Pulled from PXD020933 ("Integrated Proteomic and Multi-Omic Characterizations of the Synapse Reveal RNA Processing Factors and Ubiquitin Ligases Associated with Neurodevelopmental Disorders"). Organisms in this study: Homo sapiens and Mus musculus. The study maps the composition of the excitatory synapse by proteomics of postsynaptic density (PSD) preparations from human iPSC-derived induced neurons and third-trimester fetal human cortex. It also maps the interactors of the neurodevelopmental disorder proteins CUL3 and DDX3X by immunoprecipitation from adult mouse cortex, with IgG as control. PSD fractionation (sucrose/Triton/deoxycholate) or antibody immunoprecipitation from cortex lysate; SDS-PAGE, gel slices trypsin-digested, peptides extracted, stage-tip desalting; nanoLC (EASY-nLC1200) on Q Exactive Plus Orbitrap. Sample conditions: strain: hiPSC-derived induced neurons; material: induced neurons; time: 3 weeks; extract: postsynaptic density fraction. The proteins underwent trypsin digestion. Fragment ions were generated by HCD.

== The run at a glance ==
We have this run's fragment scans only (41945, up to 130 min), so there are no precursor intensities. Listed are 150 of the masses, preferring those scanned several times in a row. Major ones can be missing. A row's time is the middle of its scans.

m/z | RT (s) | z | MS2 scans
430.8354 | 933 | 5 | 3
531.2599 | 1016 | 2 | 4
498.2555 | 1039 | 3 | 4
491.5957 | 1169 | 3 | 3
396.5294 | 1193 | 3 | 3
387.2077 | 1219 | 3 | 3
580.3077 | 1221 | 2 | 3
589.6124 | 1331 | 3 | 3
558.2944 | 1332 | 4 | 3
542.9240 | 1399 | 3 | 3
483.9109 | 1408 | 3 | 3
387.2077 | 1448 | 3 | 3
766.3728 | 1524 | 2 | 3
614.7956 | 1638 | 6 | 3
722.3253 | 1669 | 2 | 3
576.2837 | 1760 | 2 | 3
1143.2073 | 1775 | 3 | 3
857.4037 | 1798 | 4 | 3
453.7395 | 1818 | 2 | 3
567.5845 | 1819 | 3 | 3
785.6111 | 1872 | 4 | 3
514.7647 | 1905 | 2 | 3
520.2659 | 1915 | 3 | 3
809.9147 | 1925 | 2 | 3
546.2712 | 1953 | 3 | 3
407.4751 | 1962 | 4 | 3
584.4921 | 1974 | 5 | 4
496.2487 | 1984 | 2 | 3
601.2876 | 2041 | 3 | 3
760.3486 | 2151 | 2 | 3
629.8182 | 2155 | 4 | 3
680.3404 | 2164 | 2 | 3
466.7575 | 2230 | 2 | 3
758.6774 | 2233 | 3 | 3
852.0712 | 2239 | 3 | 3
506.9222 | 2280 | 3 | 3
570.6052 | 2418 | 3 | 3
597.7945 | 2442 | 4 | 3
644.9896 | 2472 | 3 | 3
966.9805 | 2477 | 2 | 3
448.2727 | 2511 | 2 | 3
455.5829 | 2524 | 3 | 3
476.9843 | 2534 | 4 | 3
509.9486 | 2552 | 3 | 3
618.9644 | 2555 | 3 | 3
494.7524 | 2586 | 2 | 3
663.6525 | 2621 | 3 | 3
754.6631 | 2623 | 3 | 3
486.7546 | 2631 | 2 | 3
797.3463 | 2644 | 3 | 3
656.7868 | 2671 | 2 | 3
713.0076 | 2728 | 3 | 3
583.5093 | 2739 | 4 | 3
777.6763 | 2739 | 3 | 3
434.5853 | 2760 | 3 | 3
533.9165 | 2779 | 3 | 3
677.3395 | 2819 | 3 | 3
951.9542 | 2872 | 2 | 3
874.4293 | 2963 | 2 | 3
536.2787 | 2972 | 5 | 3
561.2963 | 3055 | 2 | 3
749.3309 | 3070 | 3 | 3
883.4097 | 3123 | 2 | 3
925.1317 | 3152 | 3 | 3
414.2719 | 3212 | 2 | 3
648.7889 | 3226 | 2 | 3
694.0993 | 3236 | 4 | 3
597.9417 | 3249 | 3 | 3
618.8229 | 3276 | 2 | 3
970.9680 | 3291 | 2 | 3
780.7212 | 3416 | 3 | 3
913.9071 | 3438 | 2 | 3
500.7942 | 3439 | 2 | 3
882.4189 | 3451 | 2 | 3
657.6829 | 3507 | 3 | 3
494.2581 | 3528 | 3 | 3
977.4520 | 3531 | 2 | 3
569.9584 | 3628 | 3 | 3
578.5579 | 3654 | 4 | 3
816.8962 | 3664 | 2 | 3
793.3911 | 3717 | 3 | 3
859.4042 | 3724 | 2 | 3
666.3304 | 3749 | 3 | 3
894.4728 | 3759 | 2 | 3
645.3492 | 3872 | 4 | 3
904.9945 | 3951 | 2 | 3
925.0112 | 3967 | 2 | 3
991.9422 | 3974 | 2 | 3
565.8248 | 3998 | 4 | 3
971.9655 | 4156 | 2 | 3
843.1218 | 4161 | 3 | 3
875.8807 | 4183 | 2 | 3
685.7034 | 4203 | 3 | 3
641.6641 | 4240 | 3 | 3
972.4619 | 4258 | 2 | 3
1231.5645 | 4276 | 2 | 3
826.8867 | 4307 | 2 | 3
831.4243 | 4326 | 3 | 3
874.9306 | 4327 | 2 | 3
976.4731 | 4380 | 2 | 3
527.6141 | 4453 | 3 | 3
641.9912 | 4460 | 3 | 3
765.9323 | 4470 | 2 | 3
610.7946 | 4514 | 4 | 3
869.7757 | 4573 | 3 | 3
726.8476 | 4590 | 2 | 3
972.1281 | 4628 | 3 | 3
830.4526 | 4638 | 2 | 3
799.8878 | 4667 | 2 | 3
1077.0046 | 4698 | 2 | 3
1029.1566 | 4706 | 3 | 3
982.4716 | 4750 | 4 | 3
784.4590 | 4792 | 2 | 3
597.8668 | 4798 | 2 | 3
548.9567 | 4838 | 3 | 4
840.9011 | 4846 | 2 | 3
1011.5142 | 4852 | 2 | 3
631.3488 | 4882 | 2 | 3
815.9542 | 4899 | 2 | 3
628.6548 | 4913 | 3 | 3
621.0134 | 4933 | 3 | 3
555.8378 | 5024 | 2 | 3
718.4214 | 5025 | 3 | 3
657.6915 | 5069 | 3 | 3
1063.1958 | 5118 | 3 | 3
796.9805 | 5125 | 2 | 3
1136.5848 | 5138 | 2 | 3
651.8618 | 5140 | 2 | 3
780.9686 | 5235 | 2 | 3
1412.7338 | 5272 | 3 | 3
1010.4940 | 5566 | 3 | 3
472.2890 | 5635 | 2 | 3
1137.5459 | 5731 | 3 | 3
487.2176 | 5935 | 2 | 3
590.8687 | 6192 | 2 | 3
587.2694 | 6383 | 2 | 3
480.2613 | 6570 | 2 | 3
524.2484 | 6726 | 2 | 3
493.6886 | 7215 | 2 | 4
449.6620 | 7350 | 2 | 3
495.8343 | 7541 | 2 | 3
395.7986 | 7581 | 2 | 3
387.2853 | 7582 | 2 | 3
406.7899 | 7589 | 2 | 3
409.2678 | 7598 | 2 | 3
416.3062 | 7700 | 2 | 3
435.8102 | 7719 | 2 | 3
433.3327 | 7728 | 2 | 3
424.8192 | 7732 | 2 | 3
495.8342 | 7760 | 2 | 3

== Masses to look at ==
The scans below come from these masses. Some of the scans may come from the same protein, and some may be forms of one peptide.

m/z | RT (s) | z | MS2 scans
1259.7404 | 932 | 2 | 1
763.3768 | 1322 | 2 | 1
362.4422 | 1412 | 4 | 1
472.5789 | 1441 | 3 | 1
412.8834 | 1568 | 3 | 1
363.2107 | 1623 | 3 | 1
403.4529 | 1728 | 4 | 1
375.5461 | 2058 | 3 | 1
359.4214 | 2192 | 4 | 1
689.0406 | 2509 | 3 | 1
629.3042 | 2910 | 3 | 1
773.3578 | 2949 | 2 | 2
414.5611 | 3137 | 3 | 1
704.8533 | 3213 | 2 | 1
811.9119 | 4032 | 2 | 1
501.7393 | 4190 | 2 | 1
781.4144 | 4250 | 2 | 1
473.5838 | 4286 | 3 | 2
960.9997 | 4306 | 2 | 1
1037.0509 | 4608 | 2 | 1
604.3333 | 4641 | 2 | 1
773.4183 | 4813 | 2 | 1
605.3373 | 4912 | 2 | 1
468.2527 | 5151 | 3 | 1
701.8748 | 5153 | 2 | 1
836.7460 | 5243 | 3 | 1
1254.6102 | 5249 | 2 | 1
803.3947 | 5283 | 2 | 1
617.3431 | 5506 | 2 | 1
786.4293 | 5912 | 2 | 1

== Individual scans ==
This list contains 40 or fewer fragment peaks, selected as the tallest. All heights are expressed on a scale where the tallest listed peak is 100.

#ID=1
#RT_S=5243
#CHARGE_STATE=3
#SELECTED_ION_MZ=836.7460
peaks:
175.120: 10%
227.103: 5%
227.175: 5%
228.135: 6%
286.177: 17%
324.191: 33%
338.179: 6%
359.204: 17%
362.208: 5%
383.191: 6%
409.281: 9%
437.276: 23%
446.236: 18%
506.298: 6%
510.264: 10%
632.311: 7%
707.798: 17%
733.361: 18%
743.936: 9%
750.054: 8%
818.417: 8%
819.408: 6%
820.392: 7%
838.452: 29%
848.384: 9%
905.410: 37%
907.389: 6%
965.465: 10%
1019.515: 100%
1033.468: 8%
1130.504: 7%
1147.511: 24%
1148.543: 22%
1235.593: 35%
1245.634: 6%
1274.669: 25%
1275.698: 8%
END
Sequence: LATLFGGPADTGFLNQGDTWSSPR
How sure: fairly high
Peak identities: 175.120 [y1] | 359.204 [y3] | 446.236 [y4] | 632.311 [y5] | 733.361 [y6] | 848.384 [y7] | 905.410 [y8] | 1033.468 [y9] | 1147.511 [y10] | 286.177 [b3] | 362.208 [internal-TLF]

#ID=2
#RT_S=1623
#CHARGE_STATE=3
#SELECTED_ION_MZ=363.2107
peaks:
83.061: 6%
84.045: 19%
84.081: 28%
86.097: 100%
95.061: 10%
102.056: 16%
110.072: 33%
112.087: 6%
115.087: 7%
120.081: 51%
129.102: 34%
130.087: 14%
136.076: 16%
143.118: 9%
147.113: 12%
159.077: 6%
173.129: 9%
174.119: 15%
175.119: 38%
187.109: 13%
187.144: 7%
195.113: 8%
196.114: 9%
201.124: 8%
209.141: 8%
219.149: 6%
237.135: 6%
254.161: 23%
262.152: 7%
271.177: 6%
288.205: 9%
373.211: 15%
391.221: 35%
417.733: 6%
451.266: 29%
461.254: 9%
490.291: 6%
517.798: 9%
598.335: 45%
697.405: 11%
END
Sequence: RPHVFYLR
How sure: high
Peak identities: 175.119 [y1] | 288.205 [y2] | 451.266 [y3] | 598.335 [y4] | 697.405 [y5] | 417.733 [y6^2] | 254.161 [b2] | 391.221 [b3] | 196.114 [b3^2] | 490.291 [b4] | 271.177 [y2-17] | 237.135 [b2-17] | 373.211 [b3-18] | 187.109 [b3-18^2] | 86.097 [imm. L/I] | 110.072 [imm. H] | 112.087 [imm. R-17] | 120.081 [imm. F] | 136.076 [imm. Y]

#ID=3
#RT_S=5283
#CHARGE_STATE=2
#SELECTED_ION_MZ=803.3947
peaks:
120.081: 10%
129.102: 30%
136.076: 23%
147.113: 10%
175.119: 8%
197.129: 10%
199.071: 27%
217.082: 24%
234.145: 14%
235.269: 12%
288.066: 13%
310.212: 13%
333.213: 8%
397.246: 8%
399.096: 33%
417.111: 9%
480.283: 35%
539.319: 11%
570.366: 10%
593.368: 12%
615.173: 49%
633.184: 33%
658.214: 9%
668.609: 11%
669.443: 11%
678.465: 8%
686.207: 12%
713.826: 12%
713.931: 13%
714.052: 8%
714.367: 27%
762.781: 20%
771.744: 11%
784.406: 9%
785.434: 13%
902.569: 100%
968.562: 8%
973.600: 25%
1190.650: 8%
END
Sequence: C[+39.9949]GSEDTAPVIIFVSK
How sure: medium
Peak identities: 147.113 [y1] | 234.145 [y2] | 333.213 [y3] | 480.283 [y4] | 593.368 [y5] | 902.569 [y8] | 973.600 [y9] | 288.066 [b3] | 417.111 [b4] | 633.184 [b6] | 129.102 [y1-18] | 399.096 [b4-18] | 615.173 [b6-18] | 686.207 [b7-18] | 197.129 [internal-PV] | 199.071 [internal-SE-18] | 217.082 [internal-SE] | 310.212 [internal-PVI] | 570.366 [internal-PVIIF] | 120.081 [imm. F]

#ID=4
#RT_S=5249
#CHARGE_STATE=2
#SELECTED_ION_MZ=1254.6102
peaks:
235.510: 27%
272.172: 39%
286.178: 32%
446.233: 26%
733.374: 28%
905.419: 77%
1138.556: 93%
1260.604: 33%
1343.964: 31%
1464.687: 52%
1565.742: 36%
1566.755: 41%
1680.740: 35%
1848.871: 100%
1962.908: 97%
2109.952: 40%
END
The same neutral mass as scan 1, at another charge and at about the same time. Shared peaks include scan 1's b3, y4, y6 and y8.
Sequence: LATLFGGPADTGFLNQGDTWSSPR
How sure: high
Peak identities: 272.172 [y2] | 446.233 [y4] | 733.374 [y6] | 905.419 [y8] | 1260.604 [y11] | 1464.687 [y13] | 1565.742 [y14] | 1680.740 [y15] | 1848.871 [y17] | 1962.908 [y19] | 2109.952 [y20] | 286.178 [b3] | 1566.755 [y14 iso1]

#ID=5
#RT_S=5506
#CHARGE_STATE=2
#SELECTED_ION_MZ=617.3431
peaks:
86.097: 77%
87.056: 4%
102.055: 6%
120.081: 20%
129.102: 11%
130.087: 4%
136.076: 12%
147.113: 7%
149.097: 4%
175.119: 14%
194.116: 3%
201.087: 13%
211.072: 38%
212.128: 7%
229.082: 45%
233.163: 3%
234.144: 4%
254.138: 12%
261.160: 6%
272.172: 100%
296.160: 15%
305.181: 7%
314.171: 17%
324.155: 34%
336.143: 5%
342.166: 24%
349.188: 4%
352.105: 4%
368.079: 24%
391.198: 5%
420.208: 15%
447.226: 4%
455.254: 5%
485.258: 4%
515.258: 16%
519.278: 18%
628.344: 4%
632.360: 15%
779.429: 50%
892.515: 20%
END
Sequence: [+26.0157]-DSLIFLVDASK
How sure: fairly high
Peak identities: 147.113 [y1] | 234.144 [y2] | 305.181 [y3] | 420.208 [y4] | 519.278 [y5] | 632.360 [y6] | 779.429 [y7] | 892.515 [y8] | 229.082 [b2] | 342.166 [b3] | 455.254 [b4] | 129.102 [y1-18] | 130.087 [y1-17] | 211.072 [b2-18] | 324.155 [b3-18] | 201.087 [a2] | 314.171 [a3] | 233.163 [internal-IF-28] | 261.160 [internal-IF] | 86.097 [imm. L/I] | 120.081 [imm. F]

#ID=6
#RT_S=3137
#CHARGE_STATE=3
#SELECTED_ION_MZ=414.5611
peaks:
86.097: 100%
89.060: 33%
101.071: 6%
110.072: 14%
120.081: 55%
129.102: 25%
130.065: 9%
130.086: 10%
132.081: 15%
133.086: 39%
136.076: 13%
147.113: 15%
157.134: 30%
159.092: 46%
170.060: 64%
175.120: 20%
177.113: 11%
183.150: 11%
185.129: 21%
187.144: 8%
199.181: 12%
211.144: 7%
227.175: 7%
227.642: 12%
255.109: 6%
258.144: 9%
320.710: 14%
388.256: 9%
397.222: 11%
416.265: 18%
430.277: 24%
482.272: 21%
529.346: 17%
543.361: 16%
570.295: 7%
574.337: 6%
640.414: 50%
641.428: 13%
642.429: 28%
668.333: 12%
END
Sequence: DRPLADWLQK
How sure: fairly high
Peak identities: 147.113 [y1] | 388.256 [y3] | 574.337 [y4] | 482.272 [b4] | 668.333 [b6] | 129.102 [y1-18] | 130.086 [y1-17] | 258.144 [y2-17] | 255.109 [b2-17] | 86.097 [imm. L/I] | 101.071 [imm. Q] | 159.092 [imm. W]

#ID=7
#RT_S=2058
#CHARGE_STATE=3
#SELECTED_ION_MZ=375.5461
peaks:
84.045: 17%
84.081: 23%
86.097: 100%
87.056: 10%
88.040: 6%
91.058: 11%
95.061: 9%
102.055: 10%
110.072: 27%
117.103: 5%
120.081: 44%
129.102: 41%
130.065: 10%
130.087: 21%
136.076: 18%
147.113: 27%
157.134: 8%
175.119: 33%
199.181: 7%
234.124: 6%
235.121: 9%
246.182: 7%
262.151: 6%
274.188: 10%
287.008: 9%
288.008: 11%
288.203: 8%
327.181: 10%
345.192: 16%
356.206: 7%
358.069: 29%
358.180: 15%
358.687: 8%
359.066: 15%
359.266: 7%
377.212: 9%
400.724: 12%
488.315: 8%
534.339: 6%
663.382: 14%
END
Sequence: VQPHFIEVR
How sure: high
Peak identities: 175.119 [y1] | 274.188 [y2] | 663.382 [y5] | 400.724 [y6^2] | 84.045 [imm. E-18] | 86.097 [imm. L/I] | 102.055 [imm. E] | 110.072 [imm. H] | 120.081 [imm. F]

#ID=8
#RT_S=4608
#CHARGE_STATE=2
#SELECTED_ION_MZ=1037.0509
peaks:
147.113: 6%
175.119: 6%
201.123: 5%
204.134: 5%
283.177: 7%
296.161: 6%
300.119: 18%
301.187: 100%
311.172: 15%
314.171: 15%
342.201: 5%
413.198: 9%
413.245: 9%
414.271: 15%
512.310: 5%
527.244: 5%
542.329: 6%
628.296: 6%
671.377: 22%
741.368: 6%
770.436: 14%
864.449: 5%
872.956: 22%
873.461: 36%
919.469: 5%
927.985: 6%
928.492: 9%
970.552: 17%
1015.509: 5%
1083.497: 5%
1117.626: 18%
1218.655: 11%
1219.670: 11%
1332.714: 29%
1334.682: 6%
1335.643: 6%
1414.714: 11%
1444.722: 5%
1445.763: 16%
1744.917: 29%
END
Sequence: ISQPSDINTFSLVEQLPGK
How sure: high
Peak identities: 147.113 [y1] | 204.134 [y2] | 301.187 [y3] | 414.271 [y4] | 542.329 [y5] | 671.377 [y6] | 770.436 [y7] | 970.552 [y9] | 1117.626 [y10] | 1218.655 [y11] | 1332.714 [y12] | 1744.917 [y16] | 872.956 [y16^2] | 201.123 [b2] | 628.296 [b6] | 741.368 [b7] | 283.177 [y3-18] | 864.449 [y16-17^2] | 927.985 [y17-18^2] | 311.172 [b3-18] | 300.119 [internal-PSD] | 342.201 [internal-LVE] | 527.244 [internal-PSDIN] | 873.461 [y16^2 iso1] | 928.492 [y17-18^2 iso1]

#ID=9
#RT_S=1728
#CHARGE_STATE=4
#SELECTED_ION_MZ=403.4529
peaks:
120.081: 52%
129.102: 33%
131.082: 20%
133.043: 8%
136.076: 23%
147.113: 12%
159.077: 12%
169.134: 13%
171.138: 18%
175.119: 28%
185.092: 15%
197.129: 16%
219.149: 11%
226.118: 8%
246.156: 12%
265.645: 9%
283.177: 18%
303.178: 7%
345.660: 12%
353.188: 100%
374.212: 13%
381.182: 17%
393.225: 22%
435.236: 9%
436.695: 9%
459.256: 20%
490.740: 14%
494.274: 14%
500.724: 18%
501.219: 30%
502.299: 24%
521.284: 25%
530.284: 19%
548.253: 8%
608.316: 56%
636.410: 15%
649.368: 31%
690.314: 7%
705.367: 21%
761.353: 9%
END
Sequence: KHDLVQEAC[+57.0215]HFAR
How sure: high
Peak identities: 175.119 [y1] | 246.156 [y2] | 393.225 [y3] | 530.284 [y4] | 265.645 [y4^2] | 690.314 [y5] | 345.660 [y5^2] | 761.353 [y6] | 494.274 [b4] | 436.695 [y7-18^2] | 500.724 [y8-18^2] | 501.219 [y8-17^2] | 120.081 [imm. F] | 133.043 [imm. C(cam)]

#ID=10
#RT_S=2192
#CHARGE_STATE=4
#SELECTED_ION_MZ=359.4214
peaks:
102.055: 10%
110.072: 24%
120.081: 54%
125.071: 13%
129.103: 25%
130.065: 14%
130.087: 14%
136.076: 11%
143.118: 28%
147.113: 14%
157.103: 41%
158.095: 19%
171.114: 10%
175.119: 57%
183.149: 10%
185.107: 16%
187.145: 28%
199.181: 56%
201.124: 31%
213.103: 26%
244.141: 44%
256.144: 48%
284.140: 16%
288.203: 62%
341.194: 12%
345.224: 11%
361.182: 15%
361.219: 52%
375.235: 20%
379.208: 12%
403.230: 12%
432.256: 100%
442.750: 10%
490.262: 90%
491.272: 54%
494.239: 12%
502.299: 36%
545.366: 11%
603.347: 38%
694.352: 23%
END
Sequence: C[+57.0215]PC[+57.0215]GNRSISLDR
How sure: medium
Peak identities: 175.119 [y1] | 403.230 [y3] | 490.262 [y4] | 603.347 [y5] | 158.095 [y1-17]

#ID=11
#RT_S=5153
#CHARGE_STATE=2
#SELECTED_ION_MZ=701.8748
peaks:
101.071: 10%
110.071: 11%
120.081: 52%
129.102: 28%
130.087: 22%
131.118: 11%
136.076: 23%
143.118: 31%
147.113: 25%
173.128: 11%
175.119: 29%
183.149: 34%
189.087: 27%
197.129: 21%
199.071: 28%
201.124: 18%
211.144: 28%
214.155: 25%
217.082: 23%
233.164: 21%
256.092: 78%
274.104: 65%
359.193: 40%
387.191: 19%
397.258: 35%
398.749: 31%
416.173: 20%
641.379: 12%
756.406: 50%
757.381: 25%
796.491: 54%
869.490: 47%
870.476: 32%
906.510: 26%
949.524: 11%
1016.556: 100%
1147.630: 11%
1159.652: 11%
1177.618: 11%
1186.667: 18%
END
Sequence: DTGIFLDLMHLK
How sure: high
Peak identities: 147.113 [y1] | 397.258 [y3] | 641.379 [y5] | 756.406 [y6] | 869.490 [y7] | 1016.556 [y8] | 1186.667 [y10] | 217.082 [b2] | 274.104 [b3] | 387.191 [b4] | 129.102 [y1-18] | 130.087 [y1-17] | 199.071 [b2-18] | 256.092 [b3-18] | 189.087 [a2] | 359.193 [a4] | 110.071 [imm. H] | 120.081 [imm. F]

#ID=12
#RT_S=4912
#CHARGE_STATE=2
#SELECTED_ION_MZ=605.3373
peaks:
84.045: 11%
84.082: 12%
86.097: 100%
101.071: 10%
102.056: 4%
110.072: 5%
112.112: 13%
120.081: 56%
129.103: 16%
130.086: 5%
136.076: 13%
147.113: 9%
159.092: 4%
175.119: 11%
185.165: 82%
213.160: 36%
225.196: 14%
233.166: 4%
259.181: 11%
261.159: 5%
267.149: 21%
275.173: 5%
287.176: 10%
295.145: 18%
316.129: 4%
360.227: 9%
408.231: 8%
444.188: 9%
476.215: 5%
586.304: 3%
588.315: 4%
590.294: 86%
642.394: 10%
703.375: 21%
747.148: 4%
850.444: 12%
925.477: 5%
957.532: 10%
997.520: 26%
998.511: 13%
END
Sequence: LVFFLNSGNAK
How sure: high
Peak identities: 147.113 [y1] | 590.294 [y6] | 703.375 [y7] | 850.444 [y8] | 997.520 [y9] | 213.160 [b2] | 360.227 [b3] | 129.103 [y1-18] | 130.086 [y1-17] | 185.165 [a2] | 233.166 [internal-FL-28] | 261.159 [internal-FL] | 267.149 [internal-FF-28] | 295.145 [internal-FF] | 408.231 [internal-FFL] | 84.082 [imm. K-17] | 86.097 [imm. L/I] | 120.081 [imm. F]

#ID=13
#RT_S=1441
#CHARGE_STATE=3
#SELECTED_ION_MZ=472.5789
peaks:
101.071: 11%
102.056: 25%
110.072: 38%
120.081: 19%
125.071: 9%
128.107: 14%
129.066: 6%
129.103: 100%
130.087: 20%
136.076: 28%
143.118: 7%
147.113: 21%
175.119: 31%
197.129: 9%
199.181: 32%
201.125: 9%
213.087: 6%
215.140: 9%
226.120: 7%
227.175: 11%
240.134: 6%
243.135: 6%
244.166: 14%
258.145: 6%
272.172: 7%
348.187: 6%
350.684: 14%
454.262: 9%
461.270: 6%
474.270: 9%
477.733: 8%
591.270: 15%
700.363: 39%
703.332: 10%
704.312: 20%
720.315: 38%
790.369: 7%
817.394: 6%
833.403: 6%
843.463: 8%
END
Sequence: NRFGNDLHISNK selected as M+1
How sure: fairly high
Peak identities: 147.113 [y1] | 348.187 [y3] | 461.270 [y4] | 704.312 [b6] | 817.394 [b7] | 477.733 [b8^2] | 129.103 [y1-18] | 130.087 [y1-17] | 110.072 [imm. H] | 120.081 [imm. F]

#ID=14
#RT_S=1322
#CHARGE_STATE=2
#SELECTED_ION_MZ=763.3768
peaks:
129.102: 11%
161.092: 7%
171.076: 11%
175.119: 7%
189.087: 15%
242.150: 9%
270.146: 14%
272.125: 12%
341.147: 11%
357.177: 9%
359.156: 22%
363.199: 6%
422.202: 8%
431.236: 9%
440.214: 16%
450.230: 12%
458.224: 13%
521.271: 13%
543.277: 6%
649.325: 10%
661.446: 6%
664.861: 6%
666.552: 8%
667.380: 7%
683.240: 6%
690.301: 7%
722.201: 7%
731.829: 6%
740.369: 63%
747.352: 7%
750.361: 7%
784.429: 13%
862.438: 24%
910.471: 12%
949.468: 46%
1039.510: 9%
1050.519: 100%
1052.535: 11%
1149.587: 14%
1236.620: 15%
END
Sequence: TSTSVTSVNQASTSR
How sure: high
Peak identities: 175.119 [y1] | 363.199 [y3] | 450.230 [y4] | 521.271 [y5] | 649.325 [y6] | 862.438 [y8] | 949.468 [y9] | 1050.519 [y10] | 1149.587 [y11] | 1236.620 [y12] | 189.087 [b2] | 171.076 [b2-18] | 272.125 [b3-18] | 359.156 [b4-18] | 458.224 [b5-18] | 161.092 [a2]

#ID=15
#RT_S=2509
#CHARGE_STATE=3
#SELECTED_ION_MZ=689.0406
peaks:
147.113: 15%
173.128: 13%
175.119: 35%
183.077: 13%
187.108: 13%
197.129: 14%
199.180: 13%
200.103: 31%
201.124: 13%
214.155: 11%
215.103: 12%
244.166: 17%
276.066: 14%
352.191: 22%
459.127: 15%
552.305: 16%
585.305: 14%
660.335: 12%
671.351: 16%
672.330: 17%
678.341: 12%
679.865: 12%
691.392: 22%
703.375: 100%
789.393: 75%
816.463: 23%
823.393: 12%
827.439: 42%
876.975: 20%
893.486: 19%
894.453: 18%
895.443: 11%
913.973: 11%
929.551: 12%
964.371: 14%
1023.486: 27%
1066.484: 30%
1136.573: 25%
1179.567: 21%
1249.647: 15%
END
Sequence: TRTFNTSTGGLLLPSDTKR
How sure: fairly high
Peak identities: 175.119 [y1] | 703.375 [y6] | 352.191 [y6^2] | 816.463 [y7] | 929.551 [y8] | 1023.486 [b10] | 1136.573 [b11] | 1249.647 [b12]

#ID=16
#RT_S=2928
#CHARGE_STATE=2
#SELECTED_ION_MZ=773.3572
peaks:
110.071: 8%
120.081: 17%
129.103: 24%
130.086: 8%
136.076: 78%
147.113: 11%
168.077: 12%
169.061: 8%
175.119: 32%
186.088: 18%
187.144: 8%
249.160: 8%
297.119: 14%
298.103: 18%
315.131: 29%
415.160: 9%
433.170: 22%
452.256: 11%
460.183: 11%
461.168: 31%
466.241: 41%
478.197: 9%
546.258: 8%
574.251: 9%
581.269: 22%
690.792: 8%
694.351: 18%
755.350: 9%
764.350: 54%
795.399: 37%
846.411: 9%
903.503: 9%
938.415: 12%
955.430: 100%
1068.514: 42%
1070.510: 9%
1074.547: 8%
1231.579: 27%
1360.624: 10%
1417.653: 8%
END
Sequence: QGEYIC[+57.0215]TLDYQR
How sure: high
Peak identities: 175.119 [y1] | 466.241 [y3] | 581.269 [y4] | 694.351 [y5] | 795.399 [y6] | 955.430 [y7] | 1068.514 [y8] | 1231.579 [y9] | 1360.624 [y10] | 1417.653 [y11] | 186.088 [b2] | 315.131 [b3] | 478.197 [b4] | 938.415 [y7-17] | 168.077 [b2-18] | 169.061 [b2-17] | 297.119 [b3-18] | 298.103 [b3-17] | 460.183 [b4-18] | 461.168 [b4-17] | 574.251 [b5-17] | 764.350 [p-18^2] | 136.076 [imm. Y]

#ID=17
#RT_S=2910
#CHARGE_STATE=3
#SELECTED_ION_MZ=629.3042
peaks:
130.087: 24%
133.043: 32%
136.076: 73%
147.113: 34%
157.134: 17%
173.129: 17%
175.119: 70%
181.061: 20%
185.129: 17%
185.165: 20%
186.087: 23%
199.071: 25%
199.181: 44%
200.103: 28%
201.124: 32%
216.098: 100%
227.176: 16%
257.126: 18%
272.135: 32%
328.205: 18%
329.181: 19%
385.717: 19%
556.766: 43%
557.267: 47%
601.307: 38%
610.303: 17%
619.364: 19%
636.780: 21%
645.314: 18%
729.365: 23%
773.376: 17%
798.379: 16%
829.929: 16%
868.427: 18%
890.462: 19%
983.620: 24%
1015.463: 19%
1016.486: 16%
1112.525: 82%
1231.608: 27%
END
Sequence: SQIVSVC[+57.0215]PPMTHLC[+57.0215]EK
How sure: fairly high
Peak identities: 147.113 [y1] | 1015.463 [y8] | 1112.525 [y9] | 556.766 [y9^2] | 636.780 [y10^2] | 216.098 [b2] | 329.181 [b3] | 130.087 [y1-17] | 199.071 [b2-17] | 133.043 [imm. C(cam)] | 557.267 [y9^2 iso1]

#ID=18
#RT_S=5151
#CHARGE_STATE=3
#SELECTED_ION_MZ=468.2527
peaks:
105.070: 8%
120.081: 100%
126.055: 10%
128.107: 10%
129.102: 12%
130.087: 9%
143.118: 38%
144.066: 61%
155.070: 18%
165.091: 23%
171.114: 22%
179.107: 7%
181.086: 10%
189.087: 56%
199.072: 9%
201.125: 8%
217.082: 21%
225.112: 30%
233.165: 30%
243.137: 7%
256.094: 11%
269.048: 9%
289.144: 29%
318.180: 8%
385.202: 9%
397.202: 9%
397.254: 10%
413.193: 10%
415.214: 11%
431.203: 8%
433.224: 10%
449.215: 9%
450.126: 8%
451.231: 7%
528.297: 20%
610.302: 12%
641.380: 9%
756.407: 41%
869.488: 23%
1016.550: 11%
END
The same neutral mass as scan 11, at another charge and at about the same time. Shared peaks include scan 11's b2, y3, y5, y6, y7 and y8.
Sequence: DTGIFLDLMHLK
How sure: high
Peak identities: 397.254 [y3] | 528.297 [y4] | 641.380 [y5] | 756.407 [y6] | 869.488 [y7] | 1016.550 [y8] | 217.082 [b2] | 129.102 [y1-18] | 130.087 [y1-17] | 199.072 [b2-18] | 256.094 [b3-18] | 189.087 [a2] | 143.118 [internal-GI-28] | 171.114 [internal-GI] | 318.180 [internal-GIF] | 120.081 [imm. F]

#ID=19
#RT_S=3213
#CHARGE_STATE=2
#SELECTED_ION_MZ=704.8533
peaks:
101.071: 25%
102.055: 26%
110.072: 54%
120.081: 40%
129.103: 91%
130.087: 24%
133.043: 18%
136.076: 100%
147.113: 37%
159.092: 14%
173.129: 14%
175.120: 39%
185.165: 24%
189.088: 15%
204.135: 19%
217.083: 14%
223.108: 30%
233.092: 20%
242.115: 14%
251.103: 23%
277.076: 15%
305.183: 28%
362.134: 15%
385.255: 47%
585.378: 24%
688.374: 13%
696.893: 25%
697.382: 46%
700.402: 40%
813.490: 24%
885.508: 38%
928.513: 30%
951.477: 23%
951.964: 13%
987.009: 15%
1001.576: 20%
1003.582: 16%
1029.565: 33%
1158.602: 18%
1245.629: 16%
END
Sequence: YSETDLDTVPLR
How sure: high
Peak identities: 175.120 [y1] | 385.255 [y3] | 585.378 [y5] | 700.402 [y6] | 813.490 [y7] | 928.513 [y8] | 1029.565 [y9] | 1158.602 [y10] | 1245.629 [y11] | 251.103 [b2] | 233.092 [b2-18] | 362.134 [b3-18] | 223.108 [a2] | 189.088 [internal-SE-28] | 217.083 [internal-SE] | 102.055 [imm. E] | 136.076 [imm. Y]

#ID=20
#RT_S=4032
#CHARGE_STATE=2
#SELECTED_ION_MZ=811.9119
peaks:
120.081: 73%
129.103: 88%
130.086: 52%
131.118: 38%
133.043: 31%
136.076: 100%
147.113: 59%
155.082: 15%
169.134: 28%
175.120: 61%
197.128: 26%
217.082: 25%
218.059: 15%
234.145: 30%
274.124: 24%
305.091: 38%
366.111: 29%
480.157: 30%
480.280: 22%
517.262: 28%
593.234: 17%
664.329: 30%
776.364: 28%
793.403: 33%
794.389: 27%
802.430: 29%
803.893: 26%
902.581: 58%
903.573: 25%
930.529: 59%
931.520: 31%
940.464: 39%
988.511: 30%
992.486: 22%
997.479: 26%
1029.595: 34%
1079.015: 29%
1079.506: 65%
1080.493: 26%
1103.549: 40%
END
Sequence: C[+57.0215]GSEDTAPVIIFVSK
How sure: fairly high
Peak identities: 147.113 [y1] | 234.145 [y2] | 480.280 [y4] | 218.059 [b2] | 305.091 [b3] | 129.103 [y1-18] | 130.086 [y1-17] | 133.043 [a1] | 120.081 [imm. F]

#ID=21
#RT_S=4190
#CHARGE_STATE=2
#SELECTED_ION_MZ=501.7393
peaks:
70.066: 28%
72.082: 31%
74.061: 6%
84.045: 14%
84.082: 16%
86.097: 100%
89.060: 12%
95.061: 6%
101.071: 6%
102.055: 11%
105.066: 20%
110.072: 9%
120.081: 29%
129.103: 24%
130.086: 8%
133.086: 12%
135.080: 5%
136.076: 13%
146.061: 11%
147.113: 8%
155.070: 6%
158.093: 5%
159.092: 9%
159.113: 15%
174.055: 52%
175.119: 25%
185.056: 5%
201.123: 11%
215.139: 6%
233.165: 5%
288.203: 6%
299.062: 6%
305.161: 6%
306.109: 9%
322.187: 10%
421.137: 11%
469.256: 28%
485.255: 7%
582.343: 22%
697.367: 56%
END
Sequence: SW[+31.9898]DIFFR
How sure: fairly high
Peak identities: 175.119 [y1] | 322.187 [y2] | 469.256 [y3] | 582.343 [y4] | 697.367 [y5] | 306.109 [b2] | 421.137 [b3] | 158.093 [y1-17] | 305.161 [y2-17] | 86.097 [imm. L/I] | 120.081 [imm. F] | 159.092 [imm. W]

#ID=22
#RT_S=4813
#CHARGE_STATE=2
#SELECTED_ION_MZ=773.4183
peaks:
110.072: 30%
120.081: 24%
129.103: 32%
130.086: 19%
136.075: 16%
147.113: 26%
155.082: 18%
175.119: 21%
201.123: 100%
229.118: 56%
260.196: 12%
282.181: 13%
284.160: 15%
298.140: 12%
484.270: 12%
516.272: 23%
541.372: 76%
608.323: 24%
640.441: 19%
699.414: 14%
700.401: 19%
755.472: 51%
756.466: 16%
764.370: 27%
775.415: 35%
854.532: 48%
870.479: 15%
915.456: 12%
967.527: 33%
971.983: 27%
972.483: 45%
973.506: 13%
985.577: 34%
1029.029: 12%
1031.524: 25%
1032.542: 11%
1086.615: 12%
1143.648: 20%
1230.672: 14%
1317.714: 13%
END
Sequence: DLSSGTMVDVPALIK
How sure: high
Peak identities: 147.113 [y1] | 260.196 [y2] | 541.372 [y5] | 640.441 [y6] | 755.472 [y7] | 854.532 [y8] | 985.577 [y9] | 1086.615 [y10] | 1143.648 [y11] | 1230.672 [y12] | 1317.714 [y13] | 229.118 [b2] | 129.103 [y1-18] | 130.086 [y1-17] | 298.140 [b3-18] | 201.123 [a2] | 282.181 [internal-PAL]

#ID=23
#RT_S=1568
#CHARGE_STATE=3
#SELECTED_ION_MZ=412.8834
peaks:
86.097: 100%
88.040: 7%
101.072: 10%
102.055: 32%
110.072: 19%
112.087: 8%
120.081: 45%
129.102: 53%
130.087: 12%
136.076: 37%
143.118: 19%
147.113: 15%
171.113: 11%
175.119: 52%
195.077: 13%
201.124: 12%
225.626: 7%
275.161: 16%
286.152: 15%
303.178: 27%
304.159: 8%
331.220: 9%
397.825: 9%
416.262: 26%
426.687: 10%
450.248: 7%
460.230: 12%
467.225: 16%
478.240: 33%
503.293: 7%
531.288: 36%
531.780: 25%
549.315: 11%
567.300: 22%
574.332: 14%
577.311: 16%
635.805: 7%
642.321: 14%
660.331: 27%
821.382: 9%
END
Sequence: GRYTVEDIQR
How sure: high
Peak identities: 175.119 [y1] | 303.178 [y2] | 416.262 [y3] | 531.288 [y4] | 660.331 [y5] | 478.240 [b4] | 577.311 [b5] | 821.382 [b7] | 286.152 [y2-17] | 642.321 [y5-18] | 460.230 [b4-18] | 450.248 [a4] | 549.315 [a5] | 201.124 [internal-TV] | 86.097 [imm. L/I] | 88.040 [imm. D] | 101.072 [imm. Q] | 102.055 [imm. E] | 112.087 [imm. R-17] | 136.076 [imm. Y]

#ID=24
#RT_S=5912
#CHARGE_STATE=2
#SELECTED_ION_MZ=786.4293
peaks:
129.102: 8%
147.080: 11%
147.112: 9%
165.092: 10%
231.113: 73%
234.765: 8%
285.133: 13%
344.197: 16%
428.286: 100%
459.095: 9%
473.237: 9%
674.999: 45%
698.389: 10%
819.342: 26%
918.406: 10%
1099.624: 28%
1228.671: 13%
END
Sequence: [+26.0157]-FGLEGC[+57.0215]EVLIPALK
How sure: fairly high
Peak identities: 147.112 [y1] | 428.286 [y4] | 1099.624 [y10] | 1228.671 [y11] | 231.113 [b2] | 344.197 [b3] | 473.237 [b4] | 819.342 [b7] | 918.406 [b8] | 129.102 [y1-18]

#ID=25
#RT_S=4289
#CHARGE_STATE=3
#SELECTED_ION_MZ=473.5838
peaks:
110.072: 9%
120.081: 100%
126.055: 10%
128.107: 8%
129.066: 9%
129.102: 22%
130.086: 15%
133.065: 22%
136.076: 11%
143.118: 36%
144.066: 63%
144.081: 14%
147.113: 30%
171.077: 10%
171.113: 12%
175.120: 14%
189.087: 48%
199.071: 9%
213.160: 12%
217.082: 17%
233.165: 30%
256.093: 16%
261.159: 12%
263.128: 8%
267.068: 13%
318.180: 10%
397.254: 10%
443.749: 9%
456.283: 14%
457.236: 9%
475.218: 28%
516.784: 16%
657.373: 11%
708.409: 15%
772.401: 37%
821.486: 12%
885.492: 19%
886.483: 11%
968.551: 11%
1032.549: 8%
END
Against scan 18, the neutral mass is about 15.99 Da heavier. The peaks in common include scan 18's b2 and y3. Shifted by that mass: that scan's y5 to 657.373, y6 to 772.401, y7 to 885.492, y8 to 1032.549.
Sequence: DTGIFLDLM[+15.9949]HLK
How sure: high
Peak identities: 147.113 [y1] | 397.254 [y3] | 657.373 [y5] | 772.401 [y6] | 885.492 [y7] | 1032.549 [y8] | 516.784 [y8^2] | 217.082 [b2] | 129.102 [y1-18] | 130.086 [y1-17] | 821.486 [y7-64] | 968.551 [y8-64] | 199.071 [b2-18] | 256.093 [b3-18] | 189.087 [a2] | 143.118 [internal-GI-28] | 171.113 [internal-GI] | 233.165 [internal-IF-28] | 261.159 [internal-IF] | 318.180 [internal-GIF] | 110.072 [imm. H] | 120.081 [imm. F]

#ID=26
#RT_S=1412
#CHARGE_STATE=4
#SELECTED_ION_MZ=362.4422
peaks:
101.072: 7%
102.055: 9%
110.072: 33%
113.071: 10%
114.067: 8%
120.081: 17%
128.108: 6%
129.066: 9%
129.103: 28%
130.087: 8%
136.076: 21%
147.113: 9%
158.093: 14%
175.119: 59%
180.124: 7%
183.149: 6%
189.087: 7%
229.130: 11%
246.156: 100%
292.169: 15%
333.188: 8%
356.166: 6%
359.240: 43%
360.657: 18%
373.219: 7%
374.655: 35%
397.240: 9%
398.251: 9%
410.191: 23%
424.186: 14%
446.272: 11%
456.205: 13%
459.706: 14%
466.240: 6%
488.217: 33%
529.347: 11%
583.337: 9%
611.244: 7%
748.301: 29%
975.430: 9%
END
Sequence: SEQHEHVAGLLAR
How sure: high
Peak identities: 175.119 [y1] | 246.156 [y2] | 359.240 [y3] | 180.124 [y3^2] | 529.347 [y5] | 611.244 [b5] | 748.301 [b6] | 374.655 [b6^2] | 424.186 [b7^2] | 459.706 [b8^2] | 975.430 [b9] | 488.217 [b9^2] | 158.093 [y1-17] | 229.130 [y2-17] | 189.087 [a2] | 129.066 [internal-AG] | 101.072 [imm. Q] | 102.055 [imm. E] | 110.072 [imm. H]

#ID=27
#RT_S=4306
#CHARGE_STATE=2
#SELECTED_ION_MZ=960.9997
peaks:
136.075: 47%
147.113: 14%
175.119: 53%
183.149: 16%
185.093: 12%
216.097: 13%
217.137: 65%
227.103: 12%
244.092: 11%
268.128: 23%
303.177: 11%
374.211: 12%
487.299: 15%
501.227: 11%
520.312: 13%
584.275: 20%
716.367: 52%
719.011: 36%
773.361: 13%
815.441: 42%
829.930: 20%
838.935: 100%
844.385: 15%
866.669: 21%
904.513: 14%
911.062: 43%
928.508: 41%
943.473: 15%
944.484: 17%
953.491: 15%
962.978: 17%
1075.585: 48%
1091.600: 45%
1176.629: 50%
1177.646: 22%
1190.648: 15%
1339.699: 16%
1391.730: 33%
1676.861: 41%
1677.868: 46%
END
Sequence: MIPSTSQTFLVNDLAAGR
How sure: high
Peak identities: 175.119 [y1] | 303.177 [y3] | 374.211 [y4] | 487.299 [y5] | 716.367 [y7] | 815.441 [y8] | 928.508 [y9] | 1075.585 [y10] | 1176.629 [y11] | 1391.730 [y13] | 1676.861 [y16] | 838.935 [y16^2] | 829.930 [y16-18^2] | 217.137 [a2] | 185.093 [internal-PS] | 216.097 [internal-SQ] | 501.227 [internal-PSTSQ] | 1677.868 [y16 iso1]

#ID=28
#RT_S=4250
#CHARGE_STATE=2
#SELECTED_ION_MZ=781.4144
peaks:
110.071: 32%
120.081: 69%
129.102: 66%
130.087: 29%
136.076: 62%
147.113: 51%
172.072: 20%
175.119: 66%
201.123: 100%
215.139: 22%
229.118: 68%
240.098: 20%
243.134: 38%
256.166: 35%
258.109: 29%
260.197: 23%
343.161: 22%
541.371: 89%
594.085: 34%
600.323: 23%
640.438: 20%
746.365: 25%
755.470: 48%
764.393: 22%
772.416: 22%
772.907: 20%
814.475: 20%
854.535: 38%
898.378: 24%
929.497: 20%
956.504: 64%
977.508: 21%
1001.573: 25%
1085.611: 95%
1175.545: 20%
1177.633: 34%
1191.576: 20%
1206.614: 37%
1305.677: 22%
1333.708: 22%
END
Against scan 22, this peptide measures about 15.99 Da heavier. Shared peaks include scan 22's b2, y1, y2, y5, y6, y7 and y8. Moved by the same mass: that scan's y9 to 1001.573, y13 to 1333.708.
Sequence: DLSSGTM[+15.9949]VDVPALIK
How sure: high
Peak identities: 147.113 [y1] | 260.197 [y2] | 541.371 [y5] | 640.438 [y6] | 755.470 [y7] | 854.535 [y8] | 1001.573 [y9] | 1333.708 [y13] | 229.118 [b2] | 129.102 [y1-18] | 130.087 [y1-17] | 201.123 [a2]

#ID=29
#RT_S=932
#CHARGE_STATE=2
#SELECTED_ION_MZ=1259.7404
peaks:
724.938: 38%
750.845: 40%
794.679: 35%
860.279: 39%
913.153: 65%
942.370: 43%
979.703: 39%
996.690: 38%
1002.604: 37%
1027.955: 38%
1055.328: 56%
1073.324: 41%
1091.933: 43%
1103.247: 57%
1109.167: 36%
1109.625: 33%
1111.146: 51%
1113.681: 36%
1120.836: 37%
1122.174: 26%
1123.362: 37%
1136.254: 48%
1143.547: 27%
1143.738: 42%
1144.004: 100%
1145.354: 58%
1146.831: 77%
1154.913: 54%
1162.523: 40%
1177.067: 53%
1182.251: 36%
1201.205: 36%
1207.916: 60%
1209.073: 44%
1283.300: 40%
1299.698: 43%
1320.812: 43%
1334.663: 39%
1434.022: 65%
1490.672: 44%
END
Sequence: none found

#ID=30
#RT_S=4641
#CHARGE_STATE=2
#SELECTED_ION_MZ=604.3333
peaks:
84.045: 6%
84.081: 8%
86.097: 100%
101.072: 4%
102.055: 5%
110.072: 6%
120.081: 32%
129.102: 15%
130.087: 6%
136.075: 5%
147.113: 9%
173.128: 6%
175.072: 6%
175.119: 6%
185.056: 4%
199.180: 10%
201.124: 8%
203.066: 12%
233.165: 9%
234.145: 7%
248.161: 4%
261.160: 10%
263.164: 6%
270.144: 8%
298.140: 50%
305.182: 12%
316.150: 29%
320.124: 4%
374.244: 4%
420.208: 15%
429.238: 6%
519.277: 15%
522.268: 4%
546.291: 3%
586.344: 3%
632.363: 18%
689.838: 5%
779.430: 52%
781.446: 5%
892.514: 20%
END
Against scan 5, this peptide measures about 26.02 Da lighter. Recurring here: that scan's y1, y2, y3, y4, y5, y6, y7 and y8. Moved by the same mass: scan 5's b2 to 203.066, b3 to 316.150, b4 to 429.238.
Sequence: DSLIFLVDASK
How sure: high
Peak identities: 147.113 [y1] | 234.145 [y2] | 305.182 [y3] | 420.208 [y4] | 519.277 [y5] | 632.363 [y6] | 779.430 [y7] | 892.514 [y8] | 203.066 [b2] | 316.150 [b3] | 429.238 [b4] | 129.102 [y1-18] | 130.087 [y1-17] | 185.056 [b2-18] | 298.140 [b3-18] | 175.072 [a2] | 173.128 [internal-SL-28] | 201.124 [internal-SL] | 233.165 [internal-IF-28] | 261.160 [internal-IF] | 374.244 [internal-LIF] | 84.081 [imm. K-17] | 86.097 [imm. L/I] | 120.081 [imm. F]

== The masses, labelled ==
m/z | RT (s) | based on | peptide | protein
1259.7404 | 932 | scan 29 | no label | -
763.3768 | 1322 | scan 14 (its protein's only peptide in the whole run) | TSTSVTSVNQASTSR | GABBR2 (rests on one peptide)
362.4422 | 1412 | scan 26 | SEQHEHVAGLLAR | DAPK1
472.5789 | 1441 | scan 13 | NRFGNDLHISNK selected as M+1 | DAPK1
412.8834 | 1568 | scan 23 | GRYTVEDIQR | DAPK1
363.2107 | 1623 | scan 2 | RPHVFYLR | PSD
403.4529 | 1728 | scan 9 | KHDLVQEAC[+57.0215]HFAR | PIK3C2B
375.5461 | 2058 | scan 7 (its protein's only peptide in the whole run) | VQPHFIEVR | PCDHAC2 (rests on one peptide)
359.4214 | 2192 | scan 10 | C[+57.0215]PC[+57.0215]GNRSISLDR (uncertain) | -
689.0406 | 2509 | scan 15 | TRTFNTSTGGLLLPSDTKR | XRCC6
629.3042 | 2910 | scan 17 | SQIVSVC[+57.0215]PPMTHLC[+57.0215]EK | DAPK1
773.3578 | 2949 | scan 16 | QGEYIC[+57.0215]TLDYQR | ABLIM2
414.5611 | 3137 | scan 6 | DRPLADWLQK | PIK3C2B
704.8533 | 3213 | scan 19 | YSETDLDTVPLR | PSD
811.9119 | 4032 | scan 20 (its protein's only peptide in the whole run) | C[+57.0215]GSEDTAPVIIFVSK | EFL1 (rests on one peptide)
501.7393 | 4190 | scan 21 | SW[+31.9898]DIFFR | OGDH
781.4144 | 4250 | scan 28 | DLSSGTM[+15.9949]VDVPALIK | DAPK1
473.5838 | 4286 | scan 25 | DTGIFLDLM[+15.9949]HLK | XRCC6
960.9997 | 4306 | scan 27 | MIPSTSQTFLVNDLAAGR | LRFN1
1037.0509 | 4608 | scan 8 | ISQPSDINTFSLVEQLPGK | PIK3C2B
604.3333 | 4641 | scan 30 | DSLIFLVDASK | XRCC6
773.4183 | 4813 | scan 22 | DLSSGTMVDVPALIK | DAPK1
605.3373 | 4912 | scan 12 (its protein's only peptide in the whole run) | LVFFLNSGNAK | CNTNAP3B (or a close relative) (rests on one peptide)
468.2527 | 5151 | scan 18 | DTGIFLDLMHLK | XRCC6
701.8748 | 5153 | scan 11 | DTGIFLDLMHLK | XRCC6
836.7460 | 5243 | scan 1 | LATLFGGPADTGFLNQGDTWSSPR | PSD
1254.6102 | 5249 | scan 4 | LATLFGGPADTGFLNQGDTWSSPR | PSD
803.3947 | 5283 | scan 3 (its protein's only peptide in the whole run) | C[+39.9949]GSEDTAPVIIFVSK (uncertain) | EFL1, if the peptide is right (rests on one peptide)
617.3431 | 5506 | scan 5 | [+26.0157]-DSLIFLVDASK | XRCC6
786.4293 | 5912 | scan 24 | [+26.0157]-FGLEGC[+57.0215]EVLIPALK | OGDH

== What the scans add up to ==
- Scans 1, 2, 4 and 19: 3 peptides of PH and SEC7 domain-containing protein 1 (PSD, A5PKW4). These scans cover residues 203-226, 283-294 and 833-840 of its 1024 residues.
- Scans 5, 11, 15, 18, 25 and 30: 3 peptides of X-ray repair cross-complementing protein 6 (XRCC6, P12956). These scans cover residues 36-46, 195-206 and 300-318 of its 609 residues.
- Scans 6, 8 and 9: 3 peptides of Phosphatidylinositol 4-phosphate 3-kinase C2 domain-containing subunit beta (PIK3C2B, O00750). These scans cover residues 183-201, 617-629 and 1153-1162 of its 1634 residues.
- Scans 13, 17, 22, 23, 26 and 28: 5 peptides of Death-associated protein kinase 1 (DAPK1, P53355). These scans cover residues 652-664, 916-927, 953-968, 1062-1071 and 1094-1108 of its 1430 residues.
- Scans 21 and 24: 2 peptides of 2-oxoglutarate dehydrogenase complex component E1 (OGDH, Q02218). These scans cover residues 75-81 and 278-291 of its 1023 residues.